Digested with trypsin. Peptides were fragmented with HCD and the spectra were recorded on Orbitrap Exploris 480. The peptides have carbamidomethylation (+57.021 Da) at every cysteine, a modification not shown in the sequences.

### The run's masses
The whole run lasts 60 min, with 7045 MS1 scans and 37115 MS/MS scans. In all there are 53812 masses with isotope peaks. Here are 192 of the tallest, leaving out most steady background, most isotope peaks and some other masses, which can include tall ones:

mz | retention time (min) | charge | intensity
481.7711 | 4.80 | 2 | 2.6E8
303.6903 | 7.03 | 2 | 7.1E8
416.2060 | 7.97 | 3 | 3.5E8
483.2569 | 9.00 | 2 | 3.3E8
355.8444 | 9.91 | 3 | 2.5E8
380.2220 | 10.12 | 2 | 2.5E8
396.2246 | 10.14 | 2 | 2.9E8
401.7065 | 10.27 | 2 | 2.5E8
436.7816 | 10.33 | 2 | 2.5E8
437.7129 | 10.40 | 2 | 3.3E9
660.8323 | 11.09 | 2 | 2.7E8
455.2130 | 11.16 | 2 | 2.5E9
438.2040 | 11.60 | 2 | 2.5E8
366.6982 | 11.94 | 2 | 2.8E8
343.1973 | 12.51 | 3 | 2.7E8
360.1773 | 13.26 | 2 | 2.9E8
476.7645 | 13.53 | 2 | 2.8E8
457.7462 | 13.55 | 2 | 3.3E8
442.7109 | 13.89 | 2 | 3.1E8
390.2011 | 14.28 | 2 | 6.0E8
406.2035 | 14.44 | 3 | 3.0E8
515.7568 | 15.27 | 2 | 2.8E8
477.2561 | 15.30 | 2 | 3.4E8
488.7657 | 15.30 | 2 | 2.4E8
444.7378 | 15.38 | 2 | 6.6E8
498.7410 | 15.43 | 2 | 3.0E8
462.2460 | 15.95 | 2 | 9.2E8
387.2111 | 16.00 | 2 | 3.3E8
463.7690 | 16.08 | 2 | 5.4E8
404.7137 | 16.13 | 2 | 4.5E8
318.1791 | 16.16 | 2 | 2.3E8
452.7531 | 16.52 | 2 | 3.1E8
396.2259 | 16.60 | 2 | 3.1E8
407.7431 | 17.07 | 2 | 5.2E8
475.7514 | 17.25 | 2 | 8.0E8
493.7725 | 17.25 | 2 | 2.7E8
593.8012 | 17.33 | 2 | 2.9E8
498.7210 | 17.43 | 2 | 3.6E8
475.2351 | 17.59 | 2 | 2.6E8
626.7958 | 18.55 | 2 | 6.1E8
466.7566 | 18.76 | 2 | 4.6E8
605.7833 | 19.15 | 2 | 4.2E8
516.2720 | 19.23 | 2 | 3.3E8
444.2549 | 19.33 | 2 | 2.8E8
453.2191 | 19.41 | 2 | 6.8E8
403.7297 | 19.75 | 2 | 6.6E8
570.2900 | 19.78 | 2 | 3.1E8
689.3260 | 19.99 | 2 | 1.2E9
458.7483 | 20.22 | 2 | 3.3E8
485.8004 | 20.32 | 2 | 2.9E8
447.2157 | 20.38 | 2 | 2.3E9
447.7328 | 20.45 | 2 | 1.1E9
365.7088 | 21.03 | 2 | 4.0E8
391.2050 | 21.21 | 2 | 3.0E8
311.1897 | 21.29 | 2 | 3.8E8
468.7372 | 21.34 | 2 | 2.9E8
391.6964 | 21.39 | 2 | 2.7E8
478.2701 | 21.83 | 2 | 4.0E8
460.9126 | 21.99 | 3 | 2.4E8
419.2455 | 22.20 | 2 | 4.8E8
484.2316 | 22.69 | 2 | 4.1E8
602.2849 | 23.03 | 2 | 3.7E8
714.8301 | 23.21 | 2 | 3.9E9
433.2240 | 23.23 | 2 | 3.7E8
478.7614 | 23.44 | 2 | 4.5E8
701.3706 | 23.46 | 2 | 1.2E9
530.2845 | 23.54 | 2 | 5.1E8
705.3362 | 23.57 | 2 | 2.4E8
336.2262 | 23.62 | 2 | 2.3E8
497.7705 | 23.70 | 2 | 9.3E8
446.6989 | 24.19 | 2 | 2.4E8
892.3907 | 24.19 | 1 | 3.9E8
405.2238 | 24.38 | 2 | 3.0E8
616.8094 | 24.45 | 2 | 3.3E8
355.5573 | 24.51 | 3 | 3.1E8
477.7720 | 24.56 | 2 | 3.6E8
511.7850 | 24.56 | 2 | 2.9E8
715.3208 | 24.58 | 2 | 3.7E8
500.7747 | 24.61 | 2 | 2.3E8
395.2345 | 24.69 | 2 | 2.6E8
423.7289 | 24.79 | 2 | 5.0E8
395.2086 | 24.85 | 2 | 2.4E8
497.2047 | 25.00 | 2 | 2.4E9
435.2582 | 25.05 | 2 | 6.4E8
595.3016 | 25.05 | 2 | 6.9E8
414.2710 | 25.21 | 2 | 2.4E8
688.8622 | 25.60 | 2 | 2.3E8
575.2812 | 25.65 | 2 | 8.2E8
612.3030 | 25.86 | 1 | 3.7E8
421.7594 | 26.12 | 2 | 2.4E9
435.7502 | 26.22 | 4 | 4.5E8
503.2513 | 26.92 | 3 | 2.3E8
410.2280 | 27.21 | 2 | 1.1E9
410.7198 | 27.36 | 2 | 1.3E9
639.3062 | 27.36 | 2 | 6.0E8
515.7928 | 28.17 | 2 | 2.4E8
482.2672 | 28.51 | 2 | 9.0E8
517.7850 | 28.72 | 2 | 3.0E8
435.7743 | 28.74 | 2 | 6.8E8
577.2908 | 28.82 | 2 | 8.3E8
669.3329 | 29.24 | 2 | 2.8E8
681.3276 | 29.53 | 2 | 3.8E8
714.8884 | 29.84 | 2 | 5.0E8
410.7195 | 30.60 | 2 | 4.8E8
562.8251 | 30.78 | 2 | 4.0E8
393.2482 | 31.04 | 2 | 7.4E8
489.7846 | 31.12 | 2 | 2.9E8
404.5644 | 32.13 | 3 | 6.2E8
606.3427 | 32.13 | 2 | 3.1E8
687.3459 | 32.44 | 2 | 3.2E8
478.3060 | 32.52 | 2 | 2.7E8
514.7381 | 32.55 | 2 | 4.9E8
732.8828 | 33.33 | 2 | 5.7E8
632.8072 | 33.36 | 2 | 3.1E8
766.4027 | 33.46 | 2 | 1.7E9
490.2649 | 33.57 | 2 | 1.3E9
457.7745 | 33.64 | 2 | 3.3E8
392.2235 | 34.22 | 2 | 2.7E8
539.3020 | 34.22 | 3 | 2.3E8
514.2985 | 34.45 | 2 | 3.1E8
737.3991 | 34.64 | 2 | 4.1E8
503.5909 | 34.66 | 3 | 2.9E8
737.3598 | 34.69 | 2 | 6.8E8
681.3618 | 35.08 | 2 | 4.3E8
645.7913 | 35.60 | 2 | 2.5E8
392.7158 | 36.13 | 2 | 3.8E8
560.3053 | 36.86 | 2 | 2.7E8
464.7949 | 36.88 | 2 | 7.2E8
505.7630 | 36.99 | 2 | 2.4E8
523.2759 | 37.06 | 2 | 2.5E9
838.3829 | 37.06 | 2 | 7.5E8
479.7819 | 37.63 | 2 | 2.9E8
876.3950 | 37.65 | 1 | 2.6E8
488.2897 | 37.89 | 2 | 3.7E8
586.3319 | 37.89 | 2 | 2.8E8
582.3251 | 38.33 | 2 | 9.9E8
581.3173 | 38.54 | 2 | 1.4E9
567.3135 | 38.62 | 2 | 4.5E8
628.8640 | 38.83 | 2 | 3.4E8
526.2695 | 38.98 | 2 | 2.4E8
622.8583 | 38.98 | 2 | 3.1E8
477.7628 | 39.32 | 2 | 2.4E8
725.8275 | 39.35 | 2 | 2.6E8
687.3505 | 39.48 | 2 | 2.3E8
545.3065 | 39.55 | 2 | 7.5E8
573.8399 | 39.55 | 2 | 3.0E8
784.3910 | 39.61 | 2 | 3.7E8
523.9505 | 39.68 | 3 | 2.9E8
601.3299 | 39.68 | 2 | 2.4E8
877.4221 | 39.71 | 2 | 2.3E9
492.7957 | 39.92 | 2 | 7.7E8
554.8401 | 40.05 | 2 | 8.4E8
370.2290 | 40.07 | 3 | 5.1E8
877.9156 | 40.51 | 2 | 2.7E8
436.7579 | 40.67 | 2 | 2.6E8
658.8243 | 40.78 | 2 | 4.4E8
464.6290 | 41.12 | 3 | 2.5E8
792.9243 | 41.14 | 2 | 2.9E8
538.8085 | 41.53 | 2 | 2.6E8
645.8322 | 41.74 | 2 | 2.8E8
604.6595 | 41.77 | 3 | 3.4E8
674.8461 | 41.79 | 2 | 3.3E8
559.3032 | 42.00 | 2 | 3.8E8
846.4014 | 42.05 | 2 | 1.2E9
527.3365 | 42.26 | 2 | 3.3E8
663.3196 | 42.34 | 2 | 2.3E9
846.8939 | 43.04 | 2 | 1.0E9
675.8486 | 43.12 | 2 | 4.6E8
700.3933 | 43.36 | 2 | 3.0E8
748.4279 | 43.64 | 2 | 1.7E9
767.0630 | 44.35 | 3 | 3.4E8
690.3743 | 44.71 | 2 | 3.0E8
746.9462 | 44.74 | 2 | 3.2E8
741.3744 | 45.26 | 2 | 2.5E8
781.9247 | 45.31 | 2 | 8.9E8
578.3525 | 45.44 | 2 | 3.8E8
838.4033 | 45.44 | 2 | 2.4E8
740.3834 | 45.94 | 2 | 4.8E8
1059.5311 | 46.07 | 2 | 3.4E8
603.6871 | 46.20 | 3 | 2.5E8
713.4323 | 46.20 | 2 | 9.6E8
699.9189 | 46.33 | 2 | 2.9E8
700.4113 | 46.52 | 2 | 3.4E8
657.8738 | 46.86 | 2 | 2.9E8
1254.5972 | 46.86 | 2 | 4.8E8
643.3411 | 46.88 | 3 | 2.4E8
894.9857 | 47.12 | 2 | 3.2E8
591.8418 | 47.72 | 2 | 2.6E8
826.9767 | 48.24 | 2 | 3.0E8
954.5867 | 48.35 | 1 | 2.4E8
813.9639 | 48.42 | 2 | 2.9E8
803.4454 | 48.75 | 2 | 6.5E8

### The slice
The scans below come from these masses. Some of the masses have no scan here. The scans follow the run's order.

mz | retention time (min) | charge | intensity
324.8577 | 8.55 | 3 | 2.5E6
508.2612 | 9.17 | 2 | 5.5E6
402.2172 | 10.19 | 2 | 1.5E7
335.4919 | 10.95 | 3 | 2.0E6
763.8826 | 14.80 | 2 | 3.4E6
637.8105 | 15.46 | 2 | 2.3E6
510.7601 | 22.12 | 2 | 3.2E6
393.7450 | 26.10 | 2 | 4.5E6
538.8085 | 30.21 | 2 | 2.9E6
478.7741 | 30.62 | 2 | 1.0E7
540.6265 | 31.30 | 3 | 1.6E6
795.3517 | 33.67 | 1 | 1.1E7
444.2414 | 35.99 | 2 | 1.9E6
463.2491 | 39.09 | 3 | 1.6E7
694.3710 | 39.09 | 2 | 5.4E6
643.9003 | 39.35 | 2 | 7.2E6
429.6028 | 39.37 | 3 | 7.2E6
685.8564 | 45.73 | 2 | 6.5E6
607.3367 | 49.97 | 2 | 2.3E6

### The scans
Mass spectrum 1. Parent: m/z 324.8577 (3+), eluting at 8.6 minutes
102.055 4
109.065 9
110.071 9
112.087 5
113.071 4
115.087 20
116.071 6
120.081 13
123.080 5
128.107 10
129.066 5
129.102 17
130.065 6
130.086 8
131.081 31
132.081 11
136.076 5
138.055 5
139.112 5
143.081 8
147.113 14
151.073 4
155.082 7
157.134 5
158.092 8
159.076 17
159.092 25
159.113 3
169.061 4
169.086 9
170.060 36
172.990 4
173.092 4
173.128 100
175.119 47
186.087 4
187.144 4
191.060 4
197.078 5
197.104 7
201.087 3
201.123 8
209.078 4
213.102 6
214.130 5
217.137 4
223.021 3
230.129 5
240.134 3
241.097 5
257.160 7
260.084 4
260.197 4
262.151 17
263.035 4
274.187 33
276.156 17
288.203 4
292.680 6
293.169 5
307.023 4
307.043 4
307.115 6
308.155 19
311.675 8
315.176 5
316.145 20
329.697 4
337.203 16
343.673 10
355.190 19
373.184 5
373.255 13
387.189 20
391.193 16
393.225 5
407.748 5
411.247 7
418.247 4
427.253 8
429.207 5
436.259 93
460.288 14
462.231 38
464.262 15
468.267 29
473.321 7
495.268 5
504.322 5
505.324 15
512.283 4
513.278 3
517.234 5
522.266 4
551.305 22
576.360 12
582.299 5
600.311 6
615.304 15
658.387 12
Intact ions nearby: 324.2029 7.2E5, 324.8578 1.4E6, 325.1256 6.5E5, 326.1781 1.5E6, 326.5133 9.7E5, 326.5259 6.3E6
What each peak is: y1 +R = 175.12; y2 +V = 274.19; y3 +V = 373.26; y4 +S = 460.29; y6 +PT = 658.39; y6++ = 329.70; y7++ +R = 407.75; y8++ +G = 436.26; b2 +TG = 159.08; b3 +R = 315.18; b3++ = 158.09; b5 +PT = 513.28; b6 +S = 600.31; y2-NH3 = 257.16; y8-H2O++ = 427.25; b5-H2O = 495.27; b6-H2O = 582.30; a2 = 131.08; imm(R-NH3) = 112.09
Top candidate: TGRPTSVVR, probability 99%

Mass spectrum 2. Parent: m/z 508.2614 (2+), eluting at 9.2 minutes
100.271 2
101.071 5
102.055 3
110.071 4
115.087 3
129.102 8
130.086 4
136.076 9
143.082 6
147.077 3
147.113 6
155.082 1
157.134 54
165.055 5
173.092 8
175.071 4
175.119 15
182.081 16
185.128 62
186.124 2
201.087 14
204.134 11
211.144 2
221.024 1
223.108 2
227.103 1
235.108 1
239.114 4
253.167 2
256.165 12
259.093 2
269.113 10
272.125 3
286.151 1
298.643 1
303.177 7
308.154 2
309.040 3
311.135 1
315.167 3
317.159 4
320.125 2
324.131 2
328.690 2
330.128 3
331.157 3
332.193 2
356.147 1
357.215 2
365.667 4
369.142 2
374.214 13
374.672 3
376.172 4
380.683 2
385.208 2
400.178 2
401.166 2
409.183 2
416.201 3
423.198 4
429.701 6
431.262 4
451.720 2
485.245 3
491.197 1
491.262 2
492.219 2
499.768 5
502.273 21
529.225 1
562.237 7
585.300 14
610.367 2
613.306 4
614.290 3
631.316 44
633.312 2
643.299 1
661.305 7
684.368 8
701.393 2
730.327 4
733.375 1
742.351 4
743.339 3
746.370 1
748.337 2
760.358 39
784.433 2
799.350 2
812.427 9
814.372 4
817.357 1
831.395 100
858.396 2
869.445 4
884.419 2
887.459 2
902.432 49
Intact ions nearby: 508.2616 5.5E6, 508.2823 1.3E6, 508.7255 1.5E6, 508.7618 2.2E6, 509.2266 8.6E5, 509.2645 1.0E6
What each peak is: y1 +R = 175.12; y2 +Q = 303.18; y3 +A = 374.21; y4 +Q = 502.27; y5 +E = 631.32; y6 +E = 760.36; y6++ = 380.68; y7 +A = 831.40; y7++ = 416.20; y8 +A = 902.43; y8++ = 451.72; b2 +LA = 185.13; b3 +A = 256.17; b4 +E = 385.21; y2-NH3 = 286.15; y4-NH3 = 485.25; y5-H2O = 613.31; y5-NH3 = 614.29; y6-H2O = 742.35; y7-NH3 = 814.37; y8-H2O = 884.42; a2 = 157.13; a4 = 357.22; AA-CO internal = 115.09; AA internal = 143.08; AE-CO internal = 173.09; AE internal = 201.09; EE internal = 259.09; AAE internal = 272.13; AEE internal = 330.13; AAEE internal = 401.17; imm(Q) = 101.07; imm(E) = 102.06
Top candidate: LAAEEQAQR, probability 99%

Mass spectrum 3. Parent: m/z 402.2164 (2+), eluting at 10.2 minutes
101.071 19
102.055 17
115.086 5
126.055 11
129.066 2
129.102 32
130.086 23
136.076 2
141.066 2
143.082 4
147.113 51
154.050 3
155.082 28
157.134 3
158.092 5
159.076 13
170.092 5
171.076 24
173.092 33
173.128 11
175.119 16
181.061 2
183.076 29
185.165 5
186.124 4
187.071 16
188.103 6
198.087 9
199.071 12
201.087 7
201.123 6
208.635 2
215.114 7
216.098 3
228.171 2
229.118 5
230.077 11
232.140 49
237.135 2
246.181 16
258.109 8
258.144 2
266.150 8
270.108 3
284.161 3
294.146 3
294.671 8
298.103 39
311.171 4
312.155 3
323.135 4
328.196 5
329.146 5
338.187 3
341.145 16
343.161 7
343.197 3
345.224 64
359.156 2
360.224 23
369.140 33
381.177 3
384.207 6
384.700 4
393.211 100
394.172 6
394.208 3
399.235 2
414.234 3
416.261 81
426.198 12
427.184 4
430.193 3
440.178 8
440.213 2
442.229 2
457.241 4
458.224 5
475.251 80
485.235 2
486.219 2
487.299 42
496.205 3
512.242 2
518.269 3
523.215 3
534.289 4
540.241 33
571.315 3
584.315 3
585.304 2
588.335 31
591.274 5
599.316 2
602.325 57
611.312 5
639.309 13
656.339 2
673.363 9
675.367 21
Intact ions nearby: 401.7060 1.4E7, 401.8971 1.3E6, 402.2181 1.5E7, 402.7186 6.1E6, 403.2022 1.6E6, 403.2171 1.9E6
What each peak is: y1 +K = 147.11; y2 +V = 246.18; y3 +N = 360.22; y4 +D = 475.25; y5 +L = 588.34; y5++ = 294.67; y6 +S = 675.37; y6++ = 338.19; b2 +QS = 216.10; y1-H2O = 129.10; y1-NH3 = 130.09; y2-H2O = 228.17; y3-NH3 = 343.20; y4-H2O = 457.24; y4-NH3 = 458.22; b2-H2O = 198.09; b2-NH3 = 199.07; b3-H2O = 311.17; b3-NH3 = 312.16; b4-H2O = 426.20; b4-NH3 = 427.18; b5-H2O = 540.24; b6-H2O = 639.31; a1 = 101.07; a2 = 188.10; precursor-H2O++ = 393.21; DNV internal = 329.15; LDN internal = 343.16; SLDN internal = 430.19; LDNV internal = 442.23
Top candidate: QSLDNVK, probability 99%
Probable co-eluting peptide: EADAALGR, 2+, precursor 401.71. Ions: y1 = 175.12; b2 = 201.09; y2 = 232.14; y3 = 345.22; y4 = 416.26; y5 = 487.30; y6 = 602.33; y7 = 673.36

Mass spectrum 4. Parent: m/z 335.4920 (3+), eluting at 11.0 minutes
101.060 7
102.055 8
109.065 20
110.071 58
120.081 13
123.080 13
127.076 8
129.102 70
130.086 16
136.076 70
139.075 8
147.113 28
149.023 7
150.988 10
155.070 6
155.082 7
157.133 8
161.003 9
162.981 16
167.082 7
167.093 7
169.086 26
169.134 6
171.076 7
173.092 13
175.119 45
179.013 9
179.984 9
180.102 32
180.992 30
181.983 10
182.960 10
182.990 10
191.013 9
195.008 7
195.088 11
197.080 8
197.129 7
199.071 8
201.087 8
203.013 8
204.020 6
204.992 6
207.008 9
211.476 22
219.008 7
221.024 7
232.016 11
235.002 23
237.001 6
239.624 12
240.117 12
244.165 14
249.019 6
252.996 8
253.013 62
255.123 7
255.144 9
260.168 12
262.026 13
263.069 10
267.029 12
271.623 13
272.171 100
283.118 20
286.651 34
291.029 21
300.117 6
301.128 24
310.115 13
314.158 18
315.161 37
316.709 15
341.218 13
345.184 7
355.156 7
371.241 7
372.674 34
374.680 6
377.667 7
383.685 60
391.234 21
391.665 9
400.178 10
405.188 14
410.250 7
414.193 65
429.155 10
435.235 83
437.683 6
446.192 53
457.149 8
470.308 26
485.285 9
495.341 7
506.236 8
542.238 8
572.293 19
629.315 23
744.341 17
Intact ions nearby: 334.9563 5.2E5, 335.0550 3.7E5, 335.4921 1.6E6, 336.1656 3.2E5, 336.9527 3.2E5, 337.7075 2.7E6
What each peak is: y1 +R = 175.12; y2 +P = 272.17; y3 +Y = 435.24; y4 +H = 572.29; y4++ = 286.65; y5 +G = 629.32; y5++ = 315.16; y6 +D = 744.34; y6++ = 372.67; y7++ +M[Oxidation] = 446.19; y2-NH3 = 255.14; y7-CH4SO++ = 414.19; y7-NH3++ = 437.68; b2-CH4SO = 197.13; b5-CH4SO = 506.24; precursor-CH4SO+++ = 314.16; DGH internal = 310.12; M[Oxidation]DGH internal = 457.15; imm(H) = 110.07; imm(Y) = 136.08
Top candidate: LM[Oxidation]DGHYPR, probability 99%

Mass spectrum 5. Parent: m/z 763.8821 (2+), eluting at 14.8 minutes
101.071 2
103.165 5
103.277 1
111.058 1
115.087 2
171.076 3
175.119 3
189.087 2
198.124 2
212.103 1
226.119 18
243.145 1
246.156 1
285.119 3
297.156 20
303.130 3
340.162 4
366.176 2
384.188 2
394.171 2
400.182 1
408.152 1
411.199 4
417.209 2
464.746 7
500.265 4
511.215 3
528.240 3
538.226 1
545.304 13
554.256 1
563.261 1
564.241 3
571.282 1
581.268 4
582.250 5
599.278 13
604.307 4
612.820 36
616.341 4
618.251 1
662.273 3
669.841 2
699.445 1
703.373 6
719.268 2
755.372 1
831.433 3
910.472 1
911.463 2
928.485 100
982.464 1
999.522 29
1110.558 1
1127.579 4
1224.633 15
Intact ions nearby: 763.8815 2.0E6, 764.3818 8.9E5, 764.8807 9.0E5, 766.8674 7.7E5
What each peak is: y1 +R = 175.12; y2 +A = 246.16; y5 +PTT = 545.30; y6 +A = 616.34; y7 +S = 703.37; y8 +Q = 831.43; y9 +P = 928.49; y9++ = 464.75; y10 +A = 999.52; y10++ = 500.27; y11 +Q = 1127.58; y12 +P = 1224.63; y12++ = 612.82; y13++ +N = 669.84; b2 +ST = 189.09; b3 +N = 303.13; b4 +P = 400.18; b5 +Q = 528.24; b6 +A = 599.28; b10 = 982.46; y9-H2O = 910.47; y9-NH3 = 911.46; y11-NH3 = 1110.56; y12-NH3++ = 604.31; b2-H2O = 171.08; b3-H2O = 285.12; b5-NH3 = 511.22; b6-H2O = 581.27; b6-NH3 = 582.25; a6 = 571.28; precursor-NH3++ = 755.37; PQ-CO internal = 198.12; NP internal = 212.10; PQ internal = 226.12; PQA internal = 297.16; NPQ internal = 340.16; APQS internal = 384.19; NPQA internal = 411.20; imm(Q) = 101.07
Top candidate: STNPQAPQSAPTTAR, probability 99%

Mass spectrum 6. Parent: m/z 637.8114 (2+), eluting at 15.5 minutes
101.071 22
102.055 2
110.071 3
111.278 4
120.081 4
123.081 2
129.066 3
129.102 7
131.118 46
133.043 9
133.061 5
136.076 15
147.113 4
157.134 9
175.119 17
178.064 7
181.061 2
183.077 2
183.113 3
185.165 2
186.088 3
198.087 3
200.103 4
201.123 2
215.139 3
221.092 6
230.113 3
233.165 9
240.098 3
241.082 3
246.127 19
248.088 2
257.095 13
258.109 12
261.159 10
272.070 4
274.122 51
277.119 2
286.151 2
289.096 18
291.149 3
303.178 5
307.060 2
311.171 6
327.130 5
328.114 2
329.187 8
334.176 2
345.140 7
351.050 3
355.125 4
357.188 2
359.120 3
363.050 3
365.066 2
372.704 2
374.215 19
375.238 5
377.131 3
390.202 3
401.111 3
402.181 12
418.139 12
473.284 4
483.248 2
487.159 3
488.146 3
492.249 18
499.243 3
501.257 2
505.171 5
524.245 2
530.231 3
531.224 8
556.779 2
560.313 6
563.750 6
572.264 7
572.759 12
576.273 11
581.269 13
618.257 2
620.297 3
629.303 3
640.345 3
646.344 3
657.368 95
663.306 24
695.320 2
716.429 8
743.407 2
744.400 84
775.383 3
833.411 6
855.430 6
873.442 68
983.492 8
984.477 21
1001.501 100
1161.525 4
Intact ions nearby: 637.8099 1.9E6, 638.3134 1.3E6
What each peak is: none made
Top candidate: no reliable match

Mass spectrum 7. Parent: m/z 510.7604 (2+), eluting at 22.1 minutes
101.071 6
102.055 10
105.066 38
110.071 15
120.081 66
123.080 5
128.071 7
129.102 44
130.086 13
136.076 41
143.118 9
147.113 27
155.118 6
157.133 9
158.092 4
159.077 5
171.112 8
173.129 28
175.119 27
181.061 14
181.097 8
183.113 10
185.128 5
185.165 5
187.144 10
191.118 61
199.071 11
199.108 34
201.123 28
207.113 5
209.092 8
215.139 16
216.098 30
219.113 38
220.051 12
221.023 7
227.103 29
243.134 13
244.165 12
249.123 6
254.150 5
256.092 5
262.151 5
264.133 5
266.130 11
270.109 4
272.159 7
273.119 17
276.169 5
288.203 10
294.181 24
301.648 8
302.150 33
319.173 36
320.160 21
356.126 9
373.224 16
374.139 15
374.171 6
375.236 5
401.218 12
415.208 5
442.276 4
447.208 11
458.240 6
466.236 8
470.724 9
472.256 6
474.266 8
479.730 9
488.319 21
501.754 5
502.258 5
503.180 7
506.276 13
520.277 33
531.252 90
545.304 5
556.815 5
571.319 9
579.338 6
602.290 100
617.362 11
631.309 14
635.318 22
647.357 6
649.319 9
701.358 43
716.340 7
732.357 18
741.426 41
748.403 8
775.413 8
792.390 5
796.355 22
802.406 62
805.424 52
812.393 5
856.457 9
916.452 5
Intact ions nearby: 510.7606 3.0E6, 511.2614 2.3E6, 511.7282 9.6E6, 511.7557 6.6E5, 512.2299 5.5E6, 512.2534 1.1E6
What each peak is: y1 +R = 175.12; y2 +S = 262.15; y3 +G = 319.17; y5 +PD = 531.25; y5++ = 266.13; y6 +A = 602.29; y6++ = 301.65; y7 +V = 701.36; y8 +T = 802.41; b2 +AF = 219.11; b3 +T = 320.16; y1-NH3 = 158.09; y9-H2O++ = 466.24; b3-H2O = 302.15; b4-H2O = 401.22; b5-H2O = 472.26; a2 = 191.12; precursor-H2O++ = 501.75; TVA-H2O internal = 254.15; PDG internal = 270.11; TVA internal = 272.16; imm(F) = 120.08; precursor-H2O++ M+1 = 502.26
Top candidate: AFTVAPDGSR, probability 99%

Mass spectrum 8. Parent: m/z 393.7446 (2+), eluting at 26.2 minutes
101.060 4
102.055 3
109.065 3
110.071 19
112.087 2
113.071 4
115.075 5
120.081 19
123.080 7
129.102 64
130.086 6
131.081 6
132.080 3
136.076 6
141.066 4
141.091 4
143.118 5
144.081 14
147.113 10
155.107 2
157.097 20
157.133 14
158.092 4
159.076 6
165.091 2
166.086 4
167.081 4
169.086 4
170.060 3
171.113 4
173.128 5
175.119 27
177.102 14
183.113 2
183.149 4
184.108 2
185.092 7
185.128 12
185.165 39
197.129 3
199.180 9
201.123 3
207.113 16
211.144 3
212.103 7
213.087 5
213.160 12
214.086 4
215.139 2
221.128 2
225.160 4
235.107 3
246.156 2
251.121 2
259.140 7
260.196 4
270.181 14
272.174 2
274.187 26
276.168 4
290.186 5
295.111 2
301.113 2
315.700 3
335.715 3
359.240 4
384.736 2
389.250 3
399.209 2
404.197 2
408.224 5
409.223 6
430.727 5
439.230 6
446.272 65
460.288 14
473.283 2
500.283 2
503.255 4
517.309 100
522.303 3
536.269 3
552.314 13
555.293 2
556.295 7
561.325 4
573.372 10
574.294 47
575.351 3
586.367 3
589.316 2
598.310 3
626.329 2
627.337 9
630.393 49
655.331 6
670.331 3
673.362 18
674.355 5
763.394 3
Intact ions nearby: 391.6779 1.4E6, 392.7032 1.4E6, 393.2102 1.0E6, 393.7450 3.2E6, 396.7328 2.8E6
What each peak is: y1 +R = 175.12; y2 +T = 276.17; y3 +L = 389.25; y4 +G = 446.27; y5 +A = 517.31; y6 +I = 630.39; y6++ = 315.70; b2 +GV = 157.10; b3 +I = 270.18; y1-NH3 = 158.09; y2-NH3 = 259.14; y5-NH3 = 500.28; a2 = 129.10; precursor-H2O++ = 384.74; imm(R-NH3) = 112.09
Top candidate: GVIAGLTR, probability 95%

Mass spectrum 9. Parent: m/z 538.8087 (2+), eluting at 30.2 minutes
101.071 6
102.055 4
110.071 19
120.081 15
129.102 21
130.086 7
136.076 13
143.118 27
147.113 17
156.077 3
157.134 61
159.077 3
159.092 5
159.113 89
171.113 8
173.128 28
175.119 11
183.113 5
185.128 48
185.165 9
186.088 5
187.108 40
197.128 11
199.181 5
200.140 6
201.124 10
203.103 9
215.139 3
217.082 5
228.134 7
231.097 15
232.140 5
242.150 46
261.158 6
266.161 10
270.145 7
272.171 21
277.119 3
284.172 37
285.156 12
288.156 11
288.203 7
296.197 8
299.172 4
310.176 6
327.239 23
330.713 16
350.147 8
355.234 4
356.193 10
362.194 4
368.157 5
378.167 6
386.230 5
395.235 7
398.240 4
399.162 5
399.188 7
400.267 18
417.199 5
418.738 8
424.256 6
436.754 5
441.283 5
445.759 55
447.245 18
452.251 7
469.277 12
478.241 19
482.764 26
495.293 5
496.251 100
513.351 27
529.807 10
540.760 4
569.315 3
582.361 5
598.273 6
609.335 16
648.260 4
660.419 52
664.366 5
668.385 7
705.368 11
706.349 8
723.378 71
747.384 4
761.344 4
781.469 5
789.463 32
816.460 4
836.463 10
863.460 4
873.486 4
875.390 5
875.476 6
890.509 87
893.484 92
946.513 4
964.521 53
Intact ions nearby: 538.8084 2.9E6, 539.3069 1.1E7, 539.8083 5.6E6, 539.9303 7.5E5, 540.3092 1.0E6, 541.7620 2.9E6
What each peak is: y1 +R = 175.12; y2 +P = 272.17; y3 +K = 400.27; y4 +L = 513.35; y5 +F = 660.42; y5++ = 330.71; y6 +E = 789.46; y6++ = 395.24; y7 +T = 890.51; y7++ = 445.76; y8++ +V = 495.29; b2 +SV = 187.11; b3 +T = 288.16; b4 +E = 417.20; y6-H2O++ = 386.23; y7-NH3 = 873.49; y7-H2O++ = 436.75; b3-H2O = 270.15; b4-H2O = 399.19; a2 = 159.11; precursor-H2O++ = 529.81; TEF internal = 378.17; imm(E) = 102.06; imm(F) = 120.08
Top candidate: SVTEFLKPR, probability 99%

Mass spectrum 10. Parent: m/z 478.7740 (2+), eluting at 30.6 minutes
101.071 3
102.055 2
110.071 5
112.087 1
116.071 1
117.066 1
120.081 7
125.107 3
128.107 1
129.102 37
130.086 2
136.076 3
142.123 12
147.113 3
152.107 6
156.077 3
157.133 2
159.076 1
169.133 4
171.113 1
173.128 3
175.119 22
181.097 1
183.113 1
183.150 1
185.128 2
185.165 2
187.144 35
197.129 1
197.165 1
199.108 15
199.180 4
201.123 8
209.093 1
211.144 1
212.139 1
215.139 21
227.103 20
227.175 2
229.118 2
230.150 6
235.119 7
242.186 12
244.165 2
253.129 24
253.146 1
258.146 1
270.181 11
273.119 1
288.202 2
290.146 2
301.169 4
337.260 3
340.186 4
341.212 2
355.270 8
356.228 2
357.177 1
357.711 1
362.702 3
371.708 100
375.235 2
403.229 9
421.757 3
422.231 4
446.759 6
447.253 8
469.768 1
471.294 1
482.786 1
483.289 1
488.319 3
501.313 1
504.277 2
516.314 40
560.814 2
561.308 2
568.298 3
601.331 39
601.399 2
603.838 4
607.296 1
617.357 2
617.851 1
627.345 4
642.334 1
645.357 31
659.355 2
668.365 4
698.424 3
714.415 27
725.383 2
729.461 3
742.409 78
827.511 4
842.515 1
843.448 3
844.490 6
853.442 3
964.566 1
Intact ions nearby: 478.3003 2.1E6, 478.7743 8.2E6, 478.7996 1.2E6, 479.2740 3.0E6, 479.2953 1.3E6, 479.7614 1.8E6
What each peak is: y1 +R = 175.12; y2 +D = 290.15; y3 +I = 403.23; y4 +L = 516.31; y5 +E = 645.36; y6 +P = 742.41; y6++ = 371.71; y7 +T = 843.45; y7++ = 422.23; b2 +LT = 215.14; y2-NH3 = 273.12; y5-H2O = 627.35; y6-NH3 = 725.38; y6-H2O++ = 362.70; b2-H2O = 197.13; a2 = 187.14; precursor-H2O++ = 469.77; TP-CO internal = 171.11; TP-H2O internal = 181.10; TP internal = 199.11; LI-CO internal = 199.18; ID-CO internal = 201.12; PE-H2O internal = 209.09; PE internal = 227.10; LI internal = 227.18; ID internal = 229.12; PEL internal = 340.19; PELID internal = 568.30; imm(E) = 102.06; imm(R-NH3) = 112.09
Top candidate: LTPELIDR, probability 99%

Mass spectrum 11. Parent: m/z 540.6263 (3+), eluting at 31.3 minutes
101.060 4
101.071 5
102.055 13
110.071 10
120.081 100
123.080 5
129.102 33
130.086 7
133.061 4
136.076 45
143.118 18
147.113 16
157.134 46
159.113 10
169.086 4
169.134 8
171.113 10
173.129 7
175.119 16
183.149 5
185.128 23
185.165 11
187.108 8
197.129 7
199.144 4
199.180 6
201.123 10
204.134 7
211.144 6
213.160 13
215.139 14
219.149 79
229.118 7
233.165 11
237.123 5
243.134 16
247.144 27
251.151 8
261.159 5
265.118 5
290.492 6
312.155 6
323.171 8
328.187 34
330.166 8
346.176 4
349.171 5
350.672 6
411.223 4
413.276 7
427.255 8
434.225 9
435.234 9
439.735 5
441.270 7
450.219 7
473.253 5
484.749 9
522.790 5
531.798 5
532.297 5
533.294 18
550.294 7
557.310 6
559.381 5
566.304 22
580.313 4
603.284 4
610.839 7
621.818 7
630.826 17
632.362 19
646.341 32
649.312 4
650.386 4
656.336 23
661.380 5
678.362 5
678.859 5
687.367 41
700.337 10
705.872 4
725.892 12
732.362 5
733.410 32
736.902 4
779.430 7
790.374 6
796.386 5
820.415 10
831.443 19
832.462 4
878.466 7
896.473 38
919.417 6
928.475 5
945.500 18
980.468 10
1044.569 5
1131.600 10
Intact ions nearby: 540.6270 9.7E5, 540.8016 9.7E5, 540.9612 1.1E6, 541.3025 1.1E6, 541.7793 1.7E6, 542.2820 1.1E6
What each peak is: y1 +K = 147.11; y3 +SD = 349.17; y4 +T = 450.22; y6 +PV = 646.34; y9 +NGK = 945.50; y9++ = 473.25; y10 +V = 1044.57; y10++ = 522.79; y11 +S = 1131.60; y11++ = 566.30; y12++ +E = 630.83; y13++ +L = 687.37; y14++ +V = 736.90; b2 +FV = 247.14; y1-H2O = 129.10; y1-NH3 = 130.09; y9-NH3 = 928.48; y12-H2O++ = 621.82; y13-H2O++ = 678.36; y13-NH3++ = 678.86; a2 = 219.15; LES-H2O internal = 312.16; LES internal = 330.17; imm(E) = 102.06; imm(F) = 120.08
Top candidate: FVLESVNGKPVTSDK, probability 99%
Probable co-eluting peptide: ALYTVVTEGK, 2+, precursor 540.80. Ions: b2 = 185.13; y2 = 204.13; y4 = 434.23; y5 = 533.29; y6 = 632.36; y7 = 733.41; y8 = 896.47

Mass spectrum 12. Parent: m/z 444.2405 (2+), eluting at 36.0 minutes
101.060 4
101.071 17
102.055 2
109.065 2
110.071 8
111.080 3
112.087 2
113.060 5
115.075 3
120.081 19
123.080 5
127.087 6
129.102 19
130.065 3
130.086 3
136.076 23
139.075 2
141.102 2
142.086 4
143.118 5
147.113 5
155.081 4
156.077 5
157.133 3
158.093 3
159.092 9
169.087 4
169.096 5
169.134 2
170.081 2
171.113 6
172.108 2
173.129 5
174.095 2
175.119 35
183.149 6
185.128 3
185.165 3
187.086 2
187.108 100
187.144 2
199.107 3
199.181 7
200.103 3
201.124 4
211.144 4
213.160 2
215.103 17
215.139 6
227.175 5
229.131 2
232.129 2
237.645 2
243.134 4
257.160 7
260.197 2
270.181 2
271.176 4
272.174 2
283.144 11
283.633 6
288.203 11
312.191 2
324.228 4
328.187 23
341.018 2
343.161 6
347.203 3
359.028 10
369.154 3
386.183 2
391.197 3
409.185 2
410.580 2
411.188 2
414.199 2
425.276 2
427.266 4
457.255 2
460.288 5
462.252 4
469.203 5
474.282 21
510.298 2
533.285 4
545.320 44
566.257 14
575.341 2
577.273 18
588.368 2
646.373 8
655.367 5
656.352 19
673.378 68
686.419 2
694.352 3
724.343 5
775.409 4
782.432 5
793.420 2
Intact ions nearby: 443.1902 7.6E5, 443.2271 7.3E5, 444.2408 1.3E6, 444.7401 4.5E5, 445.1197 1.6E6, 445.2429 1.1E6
What each peak is: y1 +R = 175.12; y2 +I = 288.20; y3 +W = 474.28; y4 +A = 545.32; y5 +Q = 673.38; b2 +DV = 215.10; b3 +Q = 343.16; b4 +A = 414.20; y1-NH3 = 158.09; y2-NH3 = 271.18; y3-NH3 = 457.26; y5-NH3 = 656.35; a2 = 187.11; QA-CO internal = 172.11; QA internal = 200.10; QAW internal = 386.18; imm(Q) = 101.07; imm(R-NH3) = 112.09; imm(W) = 159.09
Top candidate: DVQAWIR, probability 98%

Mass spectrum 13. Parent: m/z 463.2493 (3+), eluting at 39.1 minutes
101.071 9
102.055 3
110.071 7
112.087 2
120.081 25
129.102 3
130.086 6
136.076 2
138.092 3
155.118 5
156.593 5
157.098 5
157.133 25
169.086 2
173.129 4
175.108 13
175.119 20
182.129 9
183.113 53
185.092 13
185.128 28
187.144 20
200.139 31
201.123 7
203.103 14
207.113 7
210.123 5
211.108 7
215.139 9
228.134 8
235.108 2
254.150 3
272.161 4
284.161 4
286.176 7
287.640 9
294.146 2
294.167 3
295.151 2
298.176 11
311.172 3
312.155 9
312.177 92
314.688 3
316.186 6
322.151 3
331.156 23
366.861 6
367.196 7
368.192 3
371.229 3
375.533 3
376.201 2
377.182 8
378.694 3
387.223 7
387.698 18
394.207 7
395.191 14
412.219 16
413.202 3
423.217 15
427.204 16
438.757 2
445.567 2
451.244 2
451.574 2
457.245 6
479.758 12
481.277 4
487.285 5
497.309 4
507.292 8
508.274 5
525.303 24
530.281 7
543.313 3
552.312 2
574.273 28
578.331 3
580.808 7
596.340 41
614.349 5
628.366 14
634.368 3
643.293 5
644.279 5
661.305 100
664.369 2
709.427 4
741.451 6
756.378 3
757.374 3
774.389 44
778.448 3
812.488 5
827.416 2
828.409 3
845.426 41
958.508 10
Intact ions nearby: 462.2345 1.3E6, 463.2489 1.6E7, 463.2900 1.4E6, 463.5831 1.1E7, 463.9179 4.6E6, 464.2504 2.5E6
What each peak is: y1 +R = 175.12; y2 +H = 312.18; y2++ = 156.59; y3 +D = 427.20; y4 +F = 574.27; y4++ = 287.64; y5 +S = 661.31; y5++ = 331.16; y6 +L = 774.39; y6++ = 387.70; y7 +A = 845.43; y7++ = 423.22; y8 +L = 958.51; y8++ = 479.76; y9++ +T = 530.28; y10++ +T = 580.81; b2 +QV = 228.13; b5 +TTL = 543.31; b6 +A = 614.35; y2-H2O = 294.17; y2-NH3 = 295.15; y5-H2O = 643.29; y5-NH3 = 644.28; y5-H2O++ = 322.15; y6-H2O = 756.38; y6-H2O++ = 378.69; y7-H2O = 827.42; b2-H2O = 210.12; b2-NH3 = 211.11; b3-H2O = 311.17; b3-NH3 = 312.16; b4-H2O = 412.22; b4-NH3 = 413.20; b5-H2O = 525.30; b6-H2O = 596.34; b7-H2O = 709.43; a1 = 101.07; a2 = 200.14; precursor-H2O+++ = 457.25; LA-CO internal = 157.13; VT-CO internal = 173.13; TT-CO internal = 175.11; VT-H2O internal = 183.11; TT-H2O internal = 185.09; LA internal = 185.13; TL-CO internal = 187.14; VT internal = 201.12; TT internal = 203.10; SF-CO internal = 207.11; TL internal = 215.14; SF internal = 235.11; ALS-H2O internal = 254.15; ALS internal = 272.16; TLA internal = 286.18; TTL-H2O internal = 298.18; TTL internal = 316.19; TTLA internal = 387.22; imm(H) = 110.07; imm(R-NH3) = 112.09; imm(F) = 120.08
Top candidate: QVTTLALSFDHR, probability 99%

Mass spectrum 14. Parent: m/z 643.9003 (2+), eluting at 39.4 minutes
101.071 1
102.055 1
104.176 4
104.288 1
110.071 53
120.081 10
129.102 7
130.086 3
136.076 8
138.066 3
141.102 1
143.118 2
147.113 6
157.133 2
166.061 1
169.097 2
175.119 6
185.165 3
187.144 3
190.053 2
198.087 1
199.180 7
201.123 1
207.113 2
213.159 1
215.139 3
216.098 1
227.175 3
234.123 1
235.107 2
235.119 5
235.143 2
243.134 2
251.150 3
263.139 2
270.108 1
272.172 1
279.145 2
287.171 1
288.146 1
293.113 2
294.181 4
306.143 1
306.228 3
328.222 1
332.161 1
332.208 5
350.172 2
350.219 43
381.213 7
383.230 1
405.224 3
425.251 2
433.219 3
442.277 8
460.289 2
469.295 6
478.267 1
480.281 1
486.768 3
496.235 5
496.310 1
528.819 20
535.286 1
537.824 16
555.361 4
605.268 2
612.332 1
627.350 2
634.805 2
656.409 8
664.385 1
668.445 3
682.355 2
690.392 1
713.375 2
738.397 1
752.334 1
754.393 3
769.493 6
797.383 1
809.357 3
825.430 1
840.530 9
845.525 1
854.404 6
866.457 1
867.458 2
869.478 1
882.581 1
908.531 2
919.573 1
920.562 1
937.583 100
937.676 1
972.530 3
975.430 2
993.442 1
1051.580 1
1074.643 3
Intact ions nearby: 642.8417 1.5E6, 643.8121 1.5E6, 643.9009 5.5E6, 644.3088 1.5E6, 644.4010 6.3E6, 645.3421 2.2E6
What each peak is: y1 +R = 175.12; y4 +PAV = 442.28; y5 +L = 555.36; y6 +L = 668.45; y7 +T = 769.49; y8 +A = 840.53; y9 +P = 937.58; y9++ = 469.30; y10 +H = 1074.64; y10++ = 537.82; b2 +VL = 213.16; b3 +H = 350.22; b8 = 845.53; y4-NH3 = 425.25; y9-H2O = 919.57; y9-NH3 = 920.56; y9-H2O++ = 460.29; y10-H2O++ = 528.82; b3-H2O = 332.21; a2 = 185.17; PA-CO internal = 141.10; PA internal = 169.10; TL-CO internal = 187.14; LL-CO internal = 199.18; TL internal = 215.14; LL internal = 227.18; HP internal = 235.12; LH internal = 251.15; TLL internal = 328.22; PATL internal = 383.23; PATLL internal = 496.31; imm(H) = 110.07
Top candidate: VLHPATLLPAVR, probability 99%

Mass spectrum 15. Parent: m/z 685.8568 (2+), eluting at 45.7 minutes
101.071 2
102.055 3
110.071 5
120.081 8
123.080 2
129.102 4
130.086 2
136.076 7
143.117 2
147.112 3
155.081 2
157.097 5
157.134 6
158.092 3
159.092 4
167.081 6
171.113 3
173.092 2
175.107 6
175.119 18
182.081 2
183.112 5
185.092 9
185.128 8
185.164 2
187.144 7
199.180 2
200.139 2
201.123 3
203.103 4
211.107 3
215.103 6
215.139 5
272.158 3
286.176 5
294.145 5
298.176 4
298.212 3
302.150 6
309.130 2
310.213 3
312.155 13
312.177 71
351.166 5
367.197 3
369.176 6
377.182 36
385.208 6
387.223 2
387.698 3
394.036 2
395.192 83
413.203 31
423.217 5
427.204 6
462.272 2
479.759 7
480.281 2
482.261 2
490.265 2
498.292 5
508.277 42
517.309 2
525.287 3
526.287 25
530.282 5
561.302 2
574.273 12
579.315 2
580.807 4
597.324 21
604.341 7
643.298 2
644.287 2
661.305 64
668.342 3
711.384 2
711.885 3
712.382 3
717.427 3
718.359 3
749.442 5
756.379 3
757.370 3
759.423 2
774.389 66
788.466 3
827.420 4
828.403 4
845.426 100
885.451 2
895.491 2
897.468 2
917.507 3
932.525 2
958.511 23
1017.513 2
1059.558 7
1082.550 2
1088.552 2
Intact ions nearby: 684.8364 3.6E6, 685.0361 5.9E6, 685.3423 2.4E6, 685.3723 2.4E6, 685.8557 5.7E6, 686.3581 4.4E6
Against scan 13, the neutral mass is about 17.03 Da lighter. Recurring here: that scan's y6, y6++, y7, y7++, y8, y8++, y9++ and y10++. Shifted by that mass: that scan's b2 to 211.11, b5 to 526.29, b6 to 597.32.
What each peak is: y1 +R = 175.12; y2 +H = 312.18; y3 +D = 427.20; y4 +F = 574.27; y5 +S = 661.31; y6 +L = 774.39; y6++ = 387.70; y7 +A = 845.43; y7++ = 423.22; y8 +L = 958.51; y8++ = 479.76; y9 +T = 1059.56; y9++ = 530.28; y10++ +T = 580.81; b2 +[Gln->pyro-Glu]-QV = 211.11; b3 +T = 312.16; b4 +T = 413.20; b5 +L = 526.29; b6 +A = 597.32; y1-NH3 = 158.09; y5-H2O = 643.30; y6-H2O = 756.38; y6-NH3 = 757.37; y7-H2O = 827.42; y7-NH3 = 828.40; b3-H2O = 294.15; b4-H2O = 395.19; b5-H2O = 508.28; b6-H2O = 579.32; a2 = 183.11; a4 = 385.21; a5 = 498.29; LA-CO internal = 157.13; TT-CO internal = 175.11; TT-H2O internal = 185.09; LA internal = 185.13; TL-CO internal = 187.14; VT internal = 201.12; TT internal = 203.10; TL internal = 215.14; ALS internal = 272.16; TLA internal = 286.18; LAL internal = 298.21; TTLA internal = 387.22; imm(Q) = 101.07; imm(H) = 110.07; imm(F) = 120.08
Top candidate: [Gln->pyro-Glu]-QVTTLALSFDHR, probability 99%

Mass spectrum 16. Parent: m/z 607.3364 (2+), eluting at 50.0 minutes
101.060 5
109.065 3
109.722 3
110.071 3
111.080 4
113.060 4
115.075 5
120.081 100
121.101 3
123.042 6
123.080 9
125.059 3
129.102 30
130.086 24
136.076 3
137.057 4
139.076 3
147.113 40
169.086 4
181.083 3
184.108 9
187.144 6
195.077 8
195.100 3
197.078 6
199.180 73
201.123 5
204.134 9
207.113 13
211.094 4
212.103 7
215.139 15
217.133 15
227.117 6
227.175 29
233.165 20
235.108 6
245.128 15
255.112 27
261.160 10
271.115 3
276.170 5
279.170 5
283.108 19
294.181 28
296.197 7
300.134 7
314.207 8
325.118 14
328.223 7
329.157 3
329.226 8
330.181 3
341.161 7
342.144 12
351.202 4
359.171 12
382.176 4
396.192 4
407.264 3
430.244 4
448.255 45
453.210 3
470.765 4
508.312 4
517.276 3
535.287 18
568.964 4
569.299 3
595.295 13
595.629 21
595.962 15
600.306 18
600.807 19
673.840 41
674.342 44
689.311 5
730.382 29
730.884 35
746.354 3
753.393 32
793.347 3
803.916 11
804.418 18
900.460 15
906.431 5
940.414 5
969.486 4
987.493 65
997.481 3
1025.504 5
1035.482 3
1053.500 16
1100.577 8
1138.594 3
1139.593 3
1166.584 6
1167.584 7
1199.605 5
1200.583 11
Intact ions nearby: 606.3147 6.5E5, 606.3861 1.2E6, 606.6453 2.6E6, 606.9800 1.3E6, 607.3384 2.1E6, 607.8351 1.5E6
What each peak is: none made
Top candidate: unassigned

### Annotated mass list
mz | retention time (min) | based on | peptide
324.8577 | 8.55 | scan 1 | TGRPTSVVR
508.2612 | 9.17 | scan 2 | LAAEEQAQR
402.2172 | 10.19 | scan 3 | QSLDNVK
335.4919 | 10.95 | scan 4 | LM[Oxidation]DGHYPR
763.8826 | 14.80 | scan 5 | STNPQAPQSAPTTAR
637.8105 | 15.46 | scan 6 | unassigned
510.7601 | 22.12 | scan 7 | AFTVAPDGSR
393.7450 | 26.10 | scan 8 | GVIAGLTR
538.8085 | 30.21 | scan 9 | SVTEFLKPR
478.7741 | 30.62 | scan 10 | LTPELIDR
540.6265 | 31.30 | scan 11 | FVLESVNGKPVTSDK
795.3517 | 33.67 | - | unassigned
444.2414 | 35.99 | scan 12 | DVQAWIR
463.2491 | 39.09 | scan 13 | QVTTLALSFDHR
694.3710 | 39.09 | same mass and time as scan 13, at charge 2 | QVTTLALSFDHR
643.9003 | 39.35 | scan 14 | VLHPATLLPAVR
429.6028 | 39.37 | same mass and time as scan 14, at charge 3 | VLHPATLLPAVR
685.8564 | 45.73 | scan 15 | [Gln->pyro-Glu]-QVTTLALSFDHR
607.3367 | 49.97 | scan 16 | unassigned